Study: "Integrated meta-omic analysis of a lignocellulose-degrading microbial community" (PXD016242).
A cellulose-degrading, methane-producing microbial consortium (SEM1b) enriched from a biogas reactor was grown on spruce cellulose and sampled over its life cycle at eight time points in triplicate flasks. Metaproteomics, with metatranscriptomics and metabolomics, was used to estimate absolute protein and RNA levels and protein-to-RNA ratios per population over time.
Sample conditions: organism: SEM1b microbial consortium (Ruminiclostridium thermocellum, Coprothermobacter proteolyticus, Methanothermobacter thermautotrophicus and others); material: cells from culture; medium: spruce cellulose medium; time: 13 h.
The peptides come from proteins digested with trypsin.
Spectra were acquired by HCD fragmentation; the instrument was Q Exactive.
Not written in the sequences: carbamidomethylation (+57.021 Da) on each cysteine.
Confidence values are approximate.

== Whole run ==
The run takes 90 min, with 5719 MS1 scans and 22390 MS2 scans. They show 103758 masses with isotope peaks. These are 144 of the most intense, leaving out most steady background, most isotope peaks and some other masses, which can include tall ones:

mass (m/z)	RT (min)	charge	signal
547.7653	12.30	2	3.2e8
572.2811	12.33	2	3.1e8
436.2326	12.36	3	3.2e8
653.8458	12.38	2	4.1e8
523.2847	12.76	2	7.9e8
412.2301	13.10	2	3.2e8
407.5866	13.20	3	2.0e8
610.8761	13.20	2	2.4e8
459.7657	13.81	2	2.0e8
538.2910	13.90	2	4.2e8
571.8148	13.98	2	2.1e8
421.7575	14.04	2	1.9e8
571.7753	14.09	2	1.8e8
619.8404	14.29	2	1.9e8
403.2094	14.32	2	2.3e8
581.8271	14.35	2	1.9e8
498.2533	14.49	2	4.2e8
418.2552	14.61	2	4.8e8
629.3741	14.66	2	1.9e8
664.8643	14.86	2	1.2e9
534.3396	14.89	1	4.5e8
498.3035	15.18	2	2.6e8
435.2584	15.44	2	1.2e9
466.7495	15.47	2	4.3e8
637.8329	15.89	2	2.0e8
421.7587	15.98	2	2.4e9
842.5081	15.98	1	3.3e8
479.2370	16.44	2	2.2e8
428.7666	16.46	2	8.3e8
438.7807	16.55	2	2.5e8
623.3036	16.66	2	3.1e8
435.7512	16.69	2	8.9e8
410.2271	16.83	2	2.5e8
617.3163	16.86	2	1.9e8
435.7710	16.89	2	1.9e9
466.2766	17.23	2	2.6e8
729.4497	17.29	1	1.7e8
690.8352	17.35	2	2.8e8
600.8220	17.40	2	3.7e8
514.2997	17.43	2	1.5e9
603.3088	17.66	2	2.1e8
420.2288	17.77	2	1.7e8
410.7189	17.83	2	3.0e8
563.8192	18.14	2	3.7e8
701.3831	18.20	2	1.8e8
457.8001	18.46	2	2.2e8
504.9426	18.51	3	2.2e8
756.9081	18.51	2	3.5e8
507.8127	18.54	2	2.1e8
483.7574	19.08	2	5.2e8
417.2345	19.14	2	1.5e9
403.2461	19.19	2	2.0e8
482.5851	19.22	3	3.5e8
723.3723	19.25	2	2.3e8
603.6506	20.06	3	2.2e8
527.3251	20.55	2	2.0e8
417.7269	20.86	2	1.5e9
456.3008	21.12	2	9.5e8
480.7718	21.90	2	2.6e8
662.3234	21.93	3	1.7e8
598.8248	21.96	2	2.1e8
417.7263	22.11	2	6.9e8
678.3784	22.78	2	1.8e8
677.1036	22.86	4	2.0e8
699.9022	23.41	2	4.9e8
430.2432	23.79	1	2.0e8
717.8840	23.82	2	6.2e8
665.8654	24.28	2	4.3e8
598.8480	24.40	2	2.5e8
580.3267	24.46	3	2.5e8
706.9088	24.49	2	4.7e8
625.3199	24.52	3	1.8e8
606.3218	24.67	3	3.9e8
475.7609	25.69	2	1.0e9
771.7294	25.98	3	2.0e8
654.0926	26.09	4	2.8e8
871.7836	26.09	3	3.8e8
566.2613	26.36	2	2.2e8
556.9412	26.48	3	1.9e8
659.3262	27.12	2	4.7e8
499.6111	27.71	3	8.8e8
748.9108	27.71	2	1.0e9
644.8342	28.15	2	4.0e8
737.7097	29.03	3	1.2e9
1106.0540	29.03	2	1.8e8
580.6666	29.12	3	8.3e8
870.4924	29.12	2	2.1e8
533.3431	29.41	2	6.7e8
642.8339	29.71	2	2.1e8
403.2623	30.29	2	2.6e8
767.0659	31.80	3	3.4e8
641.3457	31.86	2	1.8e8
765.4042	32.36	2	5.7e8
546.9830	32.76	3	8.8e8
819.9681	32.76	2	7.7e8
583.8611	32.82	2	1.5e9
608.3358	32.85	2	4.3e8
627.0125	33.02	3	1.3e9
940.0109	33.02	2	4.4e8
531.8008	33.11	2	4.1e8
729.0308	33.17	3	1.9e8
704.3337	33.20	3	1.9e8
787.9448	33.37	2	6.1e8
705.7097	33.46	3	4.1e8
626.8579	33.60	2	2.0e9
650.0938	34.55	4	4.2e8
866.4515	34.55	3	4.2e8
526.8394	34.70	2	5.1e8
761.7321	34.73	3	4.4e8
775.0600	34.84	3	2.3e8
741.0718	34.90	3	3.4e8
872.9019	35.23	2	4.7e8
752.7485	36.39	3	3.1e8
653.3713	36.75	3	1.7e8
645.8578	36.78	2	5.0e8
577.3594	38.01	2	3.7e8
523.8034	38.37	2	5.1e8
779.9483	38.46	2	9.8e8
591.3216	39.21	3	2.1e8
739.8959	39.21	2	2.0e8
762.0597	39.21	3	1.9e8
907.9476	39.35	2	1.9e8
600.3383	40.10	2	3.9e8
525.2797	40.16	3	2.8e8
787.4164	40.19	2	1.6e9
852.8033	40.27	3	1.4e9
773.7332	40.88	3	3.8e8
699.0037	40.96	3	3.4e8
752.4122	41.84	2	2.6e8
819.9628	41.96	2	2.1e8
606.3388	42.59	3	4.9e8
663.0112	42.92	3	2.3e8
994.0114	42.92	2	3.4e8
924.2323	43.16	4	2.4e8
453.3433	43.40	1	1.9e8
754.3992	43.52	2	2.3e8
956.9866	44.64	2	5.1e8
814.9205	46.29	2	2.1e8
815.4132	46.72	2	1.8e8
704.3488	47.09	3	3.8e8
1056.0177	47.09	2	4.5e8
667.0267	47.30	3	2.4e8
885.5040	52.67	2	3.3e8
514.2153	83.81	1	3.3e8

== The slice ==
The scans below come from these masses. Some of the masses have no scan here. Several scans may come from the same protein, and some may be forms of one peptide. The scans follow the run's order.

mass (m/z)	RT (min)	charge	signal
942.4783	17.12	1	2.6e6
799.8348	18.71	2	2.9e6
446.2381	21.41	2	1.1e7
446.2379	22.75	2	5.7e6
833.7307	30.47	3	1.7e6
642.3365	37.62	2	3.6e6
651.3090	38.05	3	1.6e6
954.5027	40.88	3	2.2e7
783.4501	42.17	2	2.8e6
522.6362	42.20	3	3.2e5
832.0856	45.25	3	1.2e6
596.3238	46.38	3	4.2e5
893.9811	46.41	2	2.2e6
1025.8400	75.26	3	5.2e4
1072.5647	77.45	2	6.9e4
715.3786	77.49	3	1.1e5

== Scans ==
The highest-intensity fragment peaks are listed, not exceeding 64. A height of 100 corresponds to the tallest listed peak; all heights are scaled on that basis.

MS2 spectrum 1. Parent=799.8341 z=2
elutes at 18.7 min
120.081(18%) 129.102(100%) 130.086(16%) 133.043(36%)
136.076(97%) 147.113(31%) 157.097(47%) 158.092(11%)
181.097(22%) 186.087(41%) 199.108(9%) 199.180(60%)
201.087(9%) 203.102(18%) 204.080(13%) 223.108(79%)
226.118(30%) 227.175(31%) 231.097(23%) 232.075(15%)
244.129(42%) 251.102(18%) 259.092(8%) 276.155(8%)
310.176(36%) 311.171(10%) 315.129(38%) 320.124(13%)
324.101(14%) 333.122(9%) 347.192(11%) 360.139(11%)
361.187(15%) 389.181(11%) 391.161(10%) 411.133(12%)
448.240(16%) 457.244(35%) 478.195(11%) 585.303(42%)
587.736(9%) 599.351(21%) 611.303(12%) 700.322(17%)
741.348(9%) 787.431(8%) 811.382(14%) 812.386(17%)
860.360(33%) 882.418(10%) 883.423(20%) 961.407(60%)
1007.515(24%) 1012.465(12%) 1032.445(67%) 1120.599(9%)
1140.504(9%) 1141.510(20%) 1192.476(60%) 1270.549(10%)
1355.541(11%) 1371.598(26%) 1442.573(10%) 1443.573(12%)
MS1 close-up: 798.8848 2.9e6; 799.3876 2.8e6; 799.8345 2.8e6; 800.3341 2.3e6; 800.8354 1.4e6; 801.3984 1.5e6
Peptide candidates: none found

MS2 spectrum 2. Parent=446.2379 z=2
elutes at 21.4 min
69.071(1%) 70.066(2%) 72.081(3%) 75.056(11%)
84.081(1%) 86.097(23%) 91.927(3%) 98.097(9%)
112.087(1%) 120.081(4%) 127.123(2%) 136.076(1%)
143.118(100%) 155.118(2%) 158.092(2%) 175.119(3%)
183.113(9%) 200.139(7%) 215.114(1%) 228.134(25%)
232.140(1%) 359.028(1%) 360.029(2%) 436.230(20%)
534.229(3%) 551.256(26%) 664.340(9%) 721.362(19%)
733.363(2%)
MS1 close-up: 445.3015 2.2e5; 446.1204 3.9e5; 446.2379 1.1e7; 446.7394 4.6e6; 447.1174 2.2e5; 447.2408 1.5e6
Peptide candidates:
- NLLDW(kyn)AR | good
Protein: ABC transporter ATP-binding protein, putative (COPRO5265_0288, B5Y7A8, Coprothermobacter proteolyticus)
Labelled peaks:
ion	m/z
L/I immonium	86.097
R-NH3 immonium	112.087
y1-NH3+	158.092
y1+	175.119
a2+	200.139
b2+	228.134
y3+	436.230
y4-NH3+	534.229
y4+	551.256
y5+	664.340

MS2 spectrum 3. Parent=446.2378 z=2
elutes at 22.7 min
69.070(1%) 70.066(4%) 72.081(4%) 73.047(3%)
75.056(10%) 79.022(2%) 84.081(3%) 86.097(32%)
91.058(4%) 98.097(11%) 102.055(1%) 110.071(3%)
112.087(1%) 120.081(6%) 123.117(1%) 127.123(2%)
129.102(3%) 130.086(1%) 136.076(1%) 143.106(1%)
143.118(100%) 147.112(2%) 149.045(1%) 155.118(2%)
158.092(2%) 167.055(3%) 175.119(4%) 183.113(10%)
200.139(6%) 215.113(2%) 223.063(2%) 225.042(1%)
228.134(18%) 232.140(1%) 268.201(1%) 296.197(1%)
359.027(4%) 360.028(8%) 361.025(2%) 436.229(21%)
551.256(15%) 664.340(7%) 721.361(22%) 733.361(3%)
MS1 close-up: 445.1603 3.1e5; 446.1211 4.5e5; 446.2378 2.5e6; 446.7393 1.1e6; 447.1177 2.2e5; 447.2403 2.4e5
Same precursor as scan 2. The peaks in common include scan 2's b2+, y1+, y3+, y4+ and y5+.
Peptide candidates:
- NLLDW(kyn)AR | good
Protein: ABC transporter ATP-binding protein, putative (COPRO5265_0288, B5Y7A8, Coprothermobacter proteolyticus)
Labelled peaks:
ion	m/z
L/I immonium	86.097
R-NH3 immonium	112.087
y1-NH3+	158.092
y1+	175.119
a2+	200.139
b2+	228.134
y3+	436.229
y4+	551.256
y5+	664.340

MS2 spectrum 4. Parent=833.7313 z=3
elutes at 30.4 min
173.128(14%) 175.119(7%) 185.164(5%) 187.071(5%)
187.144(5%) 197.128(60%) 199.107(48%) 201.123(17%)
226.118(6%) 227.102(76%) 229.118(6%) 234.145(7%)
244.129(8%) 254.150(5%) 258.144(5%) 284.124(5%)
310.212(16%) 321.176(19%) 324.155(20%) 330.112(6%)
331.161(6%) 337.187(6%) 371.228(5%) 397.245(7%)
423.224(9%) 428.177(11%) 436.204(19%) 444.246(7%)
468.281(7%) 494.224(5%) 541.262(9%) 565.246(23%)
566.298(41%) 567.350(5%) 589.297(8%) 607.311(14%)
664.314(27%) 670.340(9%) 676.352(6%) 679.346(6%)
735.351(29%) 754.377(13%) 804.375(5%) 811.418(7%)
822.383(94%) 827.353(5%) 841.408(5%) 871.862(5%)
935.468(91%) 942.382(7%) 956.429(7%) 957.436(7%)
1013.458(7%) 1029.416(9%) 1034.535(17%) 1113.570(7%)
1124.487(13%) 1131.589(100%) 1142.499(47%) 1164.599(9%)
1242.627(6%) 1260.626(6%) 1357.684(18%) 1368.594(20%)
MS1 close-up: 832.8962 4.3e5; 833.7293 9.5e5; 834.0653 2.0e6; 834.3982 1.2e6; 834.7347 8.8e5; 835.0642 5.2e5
Peptide candidates:
- ISDKYFSDGEPEPVISAVEDSSK | firm
Protein: Extracellular solute-binding protein family 3 (Cthe_2278, A3DHQ1, Acetivibrio thermocellus)
Labelled peaks:
ion	m/z
a2+	173.128
int GE	187.071
int PV	197.128
int EP-CO	199.107
b2+	201.123
int EP	227.102
int VE	229.118
y2+	234.145
int DK	244.129
int SAV	258.144
int GEP	284.124
int PVI	310.212
y3+	321.176
int PEP	324.155
int SDK	331.161
int VISA	371.228
int PVIS	397.245
int PEPV	423.224
y4+	436.204
b4+	444.246
int PVISA	468.281
int SDKY	494.224
y5+	565.246
y11++	566.298
int PVISAV	567.350
b5-H2O+	589.297
b5+	607.311
y6+	664.314
y13-H2O++	670.340
y13++	679.346
y7+	735.351
b6+	754.377
y8-H2O+	804.375
y8+	822.383
b7+	841.408
y9+	935.468
b8+	956.429
b8+ isotope	957.436
b9+	1013.458
y10+	1034.535
y11-H2O+	1113.570
b10-H2O+	1124.487
y11+	1131.589
b10+	1142.499
y12-H2O+	1242.627
y12+	1260.626
y13+	1357.684
b12+	1368.594

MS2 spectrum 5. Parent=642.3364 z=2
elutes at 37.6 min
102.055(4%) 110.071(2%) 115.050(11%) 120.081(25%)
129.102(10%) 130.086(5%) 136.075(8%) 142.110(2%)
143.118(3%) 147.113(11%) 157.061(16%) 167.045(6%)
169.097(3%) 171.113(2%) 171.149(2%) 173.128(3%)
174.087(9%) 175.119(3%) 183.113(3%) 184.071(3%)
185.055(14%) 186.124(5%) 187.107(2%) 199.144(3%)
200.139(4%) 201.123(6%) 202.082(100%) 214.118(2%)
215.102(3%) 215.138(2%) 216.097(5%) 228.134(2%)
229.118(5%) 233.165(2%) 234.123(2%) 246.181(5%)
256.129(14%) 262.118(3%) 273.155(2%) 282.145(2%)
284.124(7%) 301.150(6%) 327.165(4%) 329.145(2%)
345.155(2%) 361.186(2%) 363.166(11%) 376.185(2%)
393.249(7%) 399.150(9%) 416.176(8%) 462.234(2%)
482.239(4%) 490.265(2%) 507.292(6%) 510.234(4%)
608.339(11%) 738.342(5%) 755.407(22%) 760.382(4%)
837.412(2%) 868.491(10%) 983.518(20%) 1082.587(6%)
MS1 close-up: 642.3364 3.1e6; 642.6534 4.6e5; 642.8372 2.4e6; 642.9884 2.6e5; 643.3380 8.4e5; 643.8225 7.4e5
Peptide candidates:
- SNVDIFTNFVK | firm
Protein: NurA domain-containing protein (COPRO5265_0517, B5Y7X8, Coprothermobacter proteolyticus)
Labelled peaks:
ion	m/z
F immonium	120.081
y1-H2O+	129.102
y1-NH3+	130.086
y1+	147.113
a2+	174.087
b2-H2O+	184.071
b2-NH3+	185.055
int NV-CO	186.124
int VD-CO	187.107
int DI-CO	201.123
b2+	202.082
int NV	214.118
int VD	215.102
int TN	216.097
int DI	229.118
int NF-CO	234.123
y2+	246.181
int NF	262.118
a3+	273.155
b3-NH3+	284.124
b3+	301.150
int NVD	329.145
int FTN-H2O	345.155
int NFV	361.186
int FTN	363.166
int DIF	376.185
y3+	393.249
b4-NH3+	399.150
b4+	416.176
int TNFV	462.234
y4-NH3+	490.265
y4+	507.292
int FTNF	510.234
y5+	608.339
y6+	755.407
y7+	868.491
y8+	983.518
y9+	1082.587

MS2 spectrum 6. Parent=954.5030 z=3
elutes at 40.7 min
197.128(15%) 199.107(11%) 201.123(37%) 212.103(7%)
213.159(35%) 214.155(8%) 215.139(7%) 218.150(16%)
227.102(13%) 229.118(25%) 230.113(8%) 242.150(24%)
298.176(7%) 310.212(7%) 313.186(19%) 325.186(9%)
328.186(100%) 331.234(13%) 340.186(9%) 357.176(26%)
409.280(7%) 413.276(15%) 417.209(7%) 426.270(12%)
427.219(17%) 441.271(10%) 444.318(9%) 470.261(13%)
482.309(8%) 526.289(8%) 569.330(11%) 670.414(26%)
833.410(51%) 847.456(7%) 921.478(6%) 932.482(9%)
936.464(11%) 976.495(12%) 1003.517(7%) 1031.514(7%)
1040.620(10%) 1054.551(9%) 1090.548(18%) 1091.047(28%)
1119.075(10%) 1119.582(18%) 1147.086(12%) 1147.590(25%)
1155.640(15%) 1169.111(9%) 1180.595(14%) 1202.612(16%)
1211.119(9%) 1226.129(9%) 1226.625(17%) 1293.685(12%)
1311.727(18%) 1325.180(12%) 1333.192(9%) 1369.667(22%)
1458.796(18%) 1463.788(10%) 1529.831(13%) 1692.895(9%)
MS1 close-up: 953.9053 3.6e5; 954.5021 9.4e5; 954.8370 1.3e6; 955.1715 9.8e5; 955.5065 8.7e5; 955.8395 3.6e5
Peptide candidates:
- VIDIQLTQEEYAFGVDKNQPELLAK | firm
Protein: Extracellular solute-binding protein family 3 (Cthe_2278, A3DHQ1, Acetivibrio thermocellus)
Labelled peaks:
ion	m/z
int LT-H2O	197.128
int PE-CO	199.107
y2-NH3+	201.123
int TQ-H2O	212.103
b2+	213.159
int IQ-CO	214.155
int LT	215.139
y2+	218.150
int PE	227.102
int ID	229.118
int TQ	230.113
int IQ	242.150
b3+	328.186
y3+	331.234
int PEL	340.186
int DIQ	357.176
a4+	413.276
b4+	441.271
y4+	444.318
int IDIQ	470.261
b5+	569.330
y6+	670.414
y24+++	921.478
y18-NH3++	1031.514
y19++	1090.548
y19++ isotope	1091.047
y20++	1147.086
y20++ isotope	1147.590
y10+	1155.640
y21-NH3++	1202.612
y21++	1211.119
y12+	1311.727
y23++	1325.180
y13+	1458.796
y14+	1529.831
y15+	1692.895

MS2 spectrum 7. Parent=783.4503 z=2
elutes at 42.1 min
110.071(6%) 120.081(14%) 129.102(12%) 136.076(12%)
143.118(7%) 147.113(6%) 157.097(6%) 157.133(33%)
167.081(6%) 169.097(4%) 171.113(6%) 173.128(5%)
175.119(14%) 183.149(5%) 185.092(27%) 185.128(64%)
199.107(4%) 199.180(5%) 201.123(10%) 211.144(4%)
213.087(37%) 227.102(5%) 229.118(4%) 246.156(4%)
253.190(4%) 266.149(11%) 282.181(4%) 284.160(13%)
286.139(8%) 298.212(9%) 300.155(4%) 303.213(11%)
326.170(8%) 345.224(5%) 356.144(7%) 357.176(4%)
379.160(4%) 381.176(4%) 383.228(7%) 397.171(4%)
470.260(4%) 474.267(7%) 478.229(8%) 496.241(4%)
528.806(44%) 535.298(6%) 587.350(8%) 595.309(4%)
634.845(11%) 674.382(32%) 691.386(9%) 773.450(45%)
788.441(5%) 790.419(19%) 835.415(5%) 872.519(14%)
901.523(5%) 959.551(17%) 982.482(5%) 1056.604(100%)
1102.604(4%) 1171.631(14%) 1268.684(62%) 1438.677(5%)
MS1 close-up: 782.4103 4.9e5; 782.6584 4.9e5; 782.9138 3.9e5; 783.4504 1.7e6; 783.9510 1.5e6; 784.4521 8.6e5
Peptide candidates:
- ALLPDPSVVSIEVAR | firm
Protein: NurA domain-containing protein (COPRO5265_0517, B5Y7X8, Coprothermobacter proteolyticus)
Labelled peaks:
ion	m/z
int VA-CO	143.118
int PS-CO	157.097
a2+	157.133
int PS-H2O	167.081
int VA	171.113
int SI-CO	173.128
y1+	175.119
int LP-CO	183.149
int PS	185.092
b2+	185.128
int SI	201.123
int LP	211.144
int PD	213.087
int EV	229.118
y2+	246.156
int PSV-H2O	266.149
int PSV	284.160
b3+	298.212
int EVA	300.155
int LPD	326.170
y3+	345.224
int PSVV	383.228
int PDPS	397.171
int PSVVS	470.260
y4+	474.267
int PDPSV	496.241
y10++	528.806
y5+	587.350
int PDPSVV	595.309
y12++	634.845
y6+	674.382
y13++	691.386
y7+	773.450
y8+	872.519
y9+	959.551
y10+	1056.604
y11+	1171.631
y12+	1268.684

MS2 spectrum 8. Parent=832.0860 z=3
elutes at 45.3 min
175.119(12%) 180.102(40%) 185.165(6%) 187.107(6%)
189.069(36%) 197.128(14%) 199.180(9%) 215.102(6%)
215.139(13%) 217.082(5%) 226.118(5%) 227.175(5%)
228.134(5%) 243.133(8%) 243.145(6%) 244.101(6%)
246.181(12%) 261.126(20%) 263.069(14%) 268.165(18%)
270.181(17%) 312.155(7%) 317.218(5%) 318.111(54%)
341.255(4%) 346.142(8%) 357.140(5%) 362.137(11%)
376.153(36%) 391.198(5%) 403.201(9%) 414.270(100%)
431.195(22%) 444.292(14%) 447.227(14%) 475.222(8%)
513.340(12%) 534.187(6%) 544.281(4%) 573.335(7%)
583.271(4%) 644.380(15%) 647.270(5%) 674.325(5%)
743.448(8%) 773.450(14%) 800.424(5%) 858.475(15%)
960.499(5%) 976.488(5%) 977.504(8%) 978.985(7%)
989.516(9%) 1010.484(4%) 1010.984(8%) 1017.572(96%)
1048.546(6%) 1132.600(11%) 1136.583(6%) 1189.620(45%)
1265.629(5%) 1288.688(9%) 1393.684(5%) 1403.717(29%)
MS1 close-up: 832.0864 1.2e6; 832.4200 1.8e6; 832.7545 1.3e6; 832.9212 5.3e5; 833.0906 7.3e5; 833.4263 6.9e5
Peptide candidates:
- YFSYLRIM(ox)DVGDPFSLEGIVR selected as M+1 | firm
Protein: NurA domain-containing protein (COPRO5265_0517, B5Y7X8, Coprothermobacter proteolyticus)
Labelled peaks:
ion	m/z
y1+	175.119
int GIV	270.181
int M(ox)DV	362.137
int IM(ox)D	376.153
y4+	444.292
int IM(ox)DV	475.222
y5+	573.335
y7+	773.450
y9+	1017.572
y18++	1048.546
y10+	1132.600
y11+	1189.620
y12+	1288.688
y13+	1403.717

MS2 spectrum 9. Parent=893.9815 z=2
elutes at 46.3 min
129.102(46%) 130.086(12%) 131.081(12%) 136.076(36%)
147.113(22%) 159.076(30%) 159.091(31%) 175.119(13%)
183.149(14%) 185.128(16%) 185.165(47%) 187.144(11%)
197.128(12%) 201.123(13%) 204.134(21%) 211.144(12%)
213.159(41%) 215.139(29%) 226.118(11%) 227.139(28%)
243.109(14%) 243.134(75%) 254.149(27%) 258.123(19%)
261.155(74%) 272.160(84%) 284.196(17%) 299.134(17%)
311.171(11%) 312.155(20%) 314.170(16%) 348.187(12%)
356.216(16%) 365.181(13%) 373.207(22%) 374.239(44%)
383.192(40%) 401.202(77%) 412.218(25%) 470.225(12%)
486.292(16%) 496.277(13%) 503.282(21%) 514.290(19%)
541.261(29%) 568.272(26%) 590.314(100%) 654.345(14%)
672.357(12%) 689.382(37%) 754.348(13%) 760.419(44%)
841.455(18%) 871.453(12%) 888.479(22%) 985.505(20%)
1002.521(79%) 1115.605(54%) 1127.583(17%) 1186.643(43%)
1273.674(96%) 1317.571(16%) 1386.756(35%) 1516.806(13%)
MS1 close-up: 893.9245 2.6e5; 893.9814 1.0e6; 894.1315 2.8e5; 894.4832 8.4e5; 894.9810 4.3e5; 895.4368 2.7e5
Peptide candidates:
- SALELSALNQAVSELGGK | firm
Protein: NurA domain-containing protein (COPRO5265_0517, B5Y7X8, Coprothermobacter proteolyticus)
Labelled peaks:
ion	m/z
y1-H2O+	129.102
y1-NH3+	130.086
a2+	131.081
y1+	147.113
b2+	159.076
int AL	185.128
int LS	201.123
y2+	204.134
int LE-CO	215.139
int NQ	243.109
int LE	243.134
b3-H2O+	254.149
y3+	261.155
b3+	272.160
int ALE	314.170
int LEL	356.216
a4+	373.207
y4+	374.239
b4-H2O+	383.192
b4+	401.202
a5+	486.292
b5-H2O+	496.277
y5+	503.282
b5+	514.290
y6+	590.314
b7-H2O+	654.345
b7+	672.357
y7+	689.382
y8+	760.419
y17-H2O++	841.455
y9-NH3+	871.453
y9+	888.479
y10+	1002.521
y11+	1115.605
y12+	1186.643
y13+	1273.674
y14+	1386.756

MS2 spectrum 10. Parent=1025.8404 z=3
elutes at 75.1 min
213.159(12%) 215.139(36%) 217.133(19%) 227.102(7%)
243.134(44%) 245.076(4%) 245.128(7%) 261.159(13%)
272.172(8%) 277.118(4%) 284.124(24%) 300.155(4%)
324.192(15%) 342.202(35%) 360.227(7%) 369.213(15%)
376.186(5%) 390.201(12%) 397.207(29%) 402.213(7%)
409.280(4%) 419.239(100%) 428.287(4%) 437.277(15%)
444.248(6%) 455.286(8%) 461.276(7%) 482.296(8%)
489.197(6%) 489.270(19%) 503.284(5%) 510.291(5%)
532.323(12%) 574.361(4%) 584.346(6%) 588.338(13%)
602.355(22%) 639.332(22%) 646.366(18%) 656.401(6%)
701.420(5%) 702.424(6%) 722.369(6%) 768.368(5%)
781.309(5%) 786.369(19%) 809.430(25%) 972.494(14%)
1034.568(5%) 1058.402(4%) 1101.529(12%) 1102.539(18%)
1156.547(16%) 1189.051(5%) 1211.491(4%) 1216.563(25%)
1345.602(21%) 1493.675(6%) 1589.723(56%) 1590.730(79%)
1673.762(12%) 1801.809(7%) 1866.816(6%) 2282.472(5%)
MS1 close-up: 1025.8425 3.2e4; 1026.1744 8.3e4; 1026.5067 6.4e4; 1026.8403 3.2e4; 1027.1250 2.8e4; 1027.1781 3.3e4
Peptide candidates:
- ELVLFVPEGLLEM(ox)PFEDEYYNIPFR | firm
Protein: NurA domain-containing protein (COPRO5265_0517, B5Y7X8, Coprothermobacter proteolyticus)
Labelled peaks:
ion	m/z
int LV	213.159
a2+	215.139
int PF-CO	217.133
int PE	227.102
b2+	243.134
int ED	245.076
int PF	245.128
int LF	261.159
int FE	277.118
int PEG	284.124
int EGL	300.155
b3-H2O+	324.192
b3+	342.202
int VLF	360.227
int PEGL	397.207
y3-NH3+	402.213
y3+	419.239
b4-H2O+	437.277
b4+	455.286
int PFED	489.197
int PEGLL	510.291
y4+	532.323
a5+	574.361
b5-H2O+	584.346
b5+	602.355
int PEGLLE	639.332
y5+	646.366
b6+	701.420
y6+	809.430
y7+	972.494
y8+	1101.529
y9+	1216.563
y10+	1345.602
y12+	1589.723
y12+ isotope	1590.730
y14-CH4SO+	1801.809

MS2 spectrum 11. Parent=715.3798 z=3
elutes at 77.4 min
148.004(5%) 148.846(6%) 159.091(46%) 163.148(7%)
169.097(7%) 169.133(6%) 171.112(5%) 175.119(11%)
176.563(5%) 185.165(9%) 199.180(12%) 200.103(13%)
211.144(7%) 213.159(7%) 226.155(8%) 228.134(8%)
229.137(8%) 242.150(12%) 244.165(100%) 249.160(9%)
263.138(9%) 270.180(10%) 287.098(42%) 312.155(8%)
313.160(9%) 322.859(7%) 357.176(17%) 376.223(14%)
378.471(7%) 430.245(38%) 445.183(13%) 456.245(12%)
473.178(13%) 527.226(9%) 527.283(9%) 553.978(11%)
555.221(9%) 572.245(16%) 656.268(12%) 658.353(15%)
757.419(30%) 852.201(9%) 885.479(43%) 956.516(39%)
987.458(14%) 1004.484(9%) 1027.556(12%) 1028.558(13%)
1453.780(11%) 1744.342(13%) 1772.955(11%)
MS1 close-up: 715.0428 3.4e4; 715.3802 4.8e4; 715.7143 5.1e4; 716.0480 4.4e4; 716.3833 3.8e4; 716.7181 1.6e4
Peptide candidates:
- DGNWVYLVGLAAGAVEVWPK | firm
Protein: NurA domain-containing protein (COPRO5265_0517, B5Y7X8, Coprothermobacter proteolyticus)
Labelled peaks:
ion	m/z
W immonium	159.091
int GL	171.112
int LV-CO	185.165
int AAG	200.103
int LV	213.159
y2-H2O+	226.155
int GAV	228.134
int GLA	242.150
y2+	244.165
int VY	263.138
int LVG	270.180
b3+	287.098
int GAVE	357.176
int VYL	376.223
y3+	430.245
a4+	445.183
b4+	473.178
b5-NH3+	555.221
b5+	572.245
y5+	658.353
y6+	757.419
y8+	885.479
y9+	956.516
b9-NH3+	987.458
b9+	1004.484
y10+	1027.556
y10+ isotope	1028.558

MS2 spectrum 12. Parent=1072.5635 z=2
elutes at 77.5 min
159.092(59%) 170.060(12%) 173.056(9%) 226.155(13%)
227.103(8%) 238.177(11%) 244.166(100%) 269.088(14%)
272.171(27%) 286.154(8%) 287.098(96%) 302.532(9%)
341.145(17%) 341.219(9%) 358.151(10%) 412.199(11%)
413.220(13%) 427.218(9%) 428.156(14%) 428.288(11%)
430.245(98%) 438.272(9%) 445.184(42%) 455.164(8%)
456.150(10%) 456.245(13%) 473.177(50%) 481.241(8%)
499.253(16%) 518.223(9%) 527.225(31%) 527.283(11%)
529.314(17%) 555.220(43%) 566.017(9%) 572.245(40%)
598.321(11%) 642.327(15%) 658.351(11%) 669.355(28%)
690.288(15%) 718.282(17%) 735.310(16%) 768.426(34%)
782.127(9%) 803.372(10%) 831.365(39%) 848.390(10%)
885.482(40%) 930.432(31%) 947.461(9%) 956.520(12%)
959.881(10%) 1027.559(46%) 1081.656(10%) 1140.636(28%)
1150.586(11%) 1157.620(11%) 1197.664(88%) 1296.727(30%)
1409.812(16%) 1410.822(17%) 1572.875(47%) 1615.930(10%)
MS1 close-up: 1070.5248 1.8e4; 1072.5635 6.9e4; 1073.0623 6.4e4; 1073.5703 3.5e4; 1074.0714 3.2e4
Same neutral mass as scan 11, at another charge and at about the same time. Recurring here: that scan's b4+, b5+, y2+, y3+, y5+, y8+, y9+ and y10+.
Peptide candidates:
- DGNWVYLVGLAAGAVEVWPK | firm
Protein: NurA domain-containing protein (COPRO5265_0517, B5Y7X8, Coprothermobacter proteolyticus)
Labelled peaks:
ion	m/z
W immonium	159.092
b2+	173.056
y2-H2O+	226.155
y2+	244.166
b3-H2O+	269.088
int WV	286.154
b3+	287.098
int VGLA	341.219
int GNW	358.151
y3-NH3+	413.220
y3+	430.245
a4+	445.184
b4-H2O+	455.164
b4-NH3+	456.150
b4+	473.177
y4+	529.314
b5-NH3+	555.220
b5+	572.245
y5+	658.351
b6-NH3+	718.282
b6+	735.310
b7-NH3+	831.365
b7+	848.390
y8+	885.482
b8-NH3+	930.432
b8+	947.461
y9+	956.520
y10+	1027.559
y11+	1140.636
y12+	1197.664
y13+	1296.727
y14+	1409.812
y14+ isotope	1410.822
y15+	1572.875

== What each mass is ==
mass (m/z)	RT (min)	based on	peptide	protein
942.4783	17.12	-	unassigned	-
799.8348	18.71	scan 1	unassigned	-
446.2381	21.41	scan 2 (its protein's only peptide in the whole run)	NLLDW(kyn)AR	ABC transporter ATP-binding protein, putative (B5Y7A8) (rests on one peptide)
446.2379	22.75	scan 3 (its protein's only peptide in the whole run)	NLLDW(kyn)AR	ABC transporter ATP-binding protein, putative (B5Y7A8) (rests on one peptide)
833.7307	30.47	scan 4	ISDKYFSDGEPEPVISAVEDSSK	Extracellular solute-binding protein family 3 (A3DHQ1)
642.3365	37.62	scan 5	SNVDIFTNFVK	NurA domain-containing protein (B5Y7X8)
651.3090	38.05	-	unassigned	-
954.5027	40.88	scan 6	VIDIQLTQEEYAFGVDKNQPELLAK	Extracellular solute-binding protein family 3 (A3DHQ1)
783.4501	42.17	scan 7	ALLPDPSVVSIEVAR	NurA domain-containing protein (B5Y7X8)
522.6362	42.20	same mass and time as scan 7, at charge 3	ALLPDPSVVSIEVAR	NurA domain-containing protein (B5Y7X8)
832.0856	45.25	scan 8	YFSYLRIM(ox)DVGDPFSLEGIVR selected as M+1	NurA domain-containing protein (B5Y7X8)
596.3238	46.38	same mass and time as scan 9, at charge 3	SALELSALNQAVSELGGK	NurA domain-containing protein (B5Y7X8)
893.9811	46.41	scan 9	SALELSALNQAVSELGGK	NurA domain-containing protein (B5Y7X8)
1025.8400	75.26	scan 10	ELVLFVPEGLLEM(ox)PFEDEYYNIPFR	NurA domain-containing protein (B5Y7X8)
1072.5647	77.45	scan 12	DGNWVYLVGLAAGAVEVWPK	NurA domain-containing protein (B5Y7X8)
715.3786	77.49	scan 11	DGNWVYLVGLAAGAVEVWPK	NurA domain-containing protein (B5Y7X8)

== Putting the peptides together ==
- Scans 4 and 6: 2 peptides of Extracellular solute-binding protein family 3 (Cthe_2278, A3DHQ1, Acetivibrio thermocellus). These scans cover residues 36-60 and 77-99 of its 287 residues.
- Scans 5, 7, 8, 9, 10, 11 and 12: 6 peptides of NurA domain-containing protein (COPRO5265_0517, B5Y7X8, Coprothermobacter proteolyticus). These scans cover residues 80-99, 110-134, 156-173, 205-215, 242-262 and 314-328 of its 335 residues.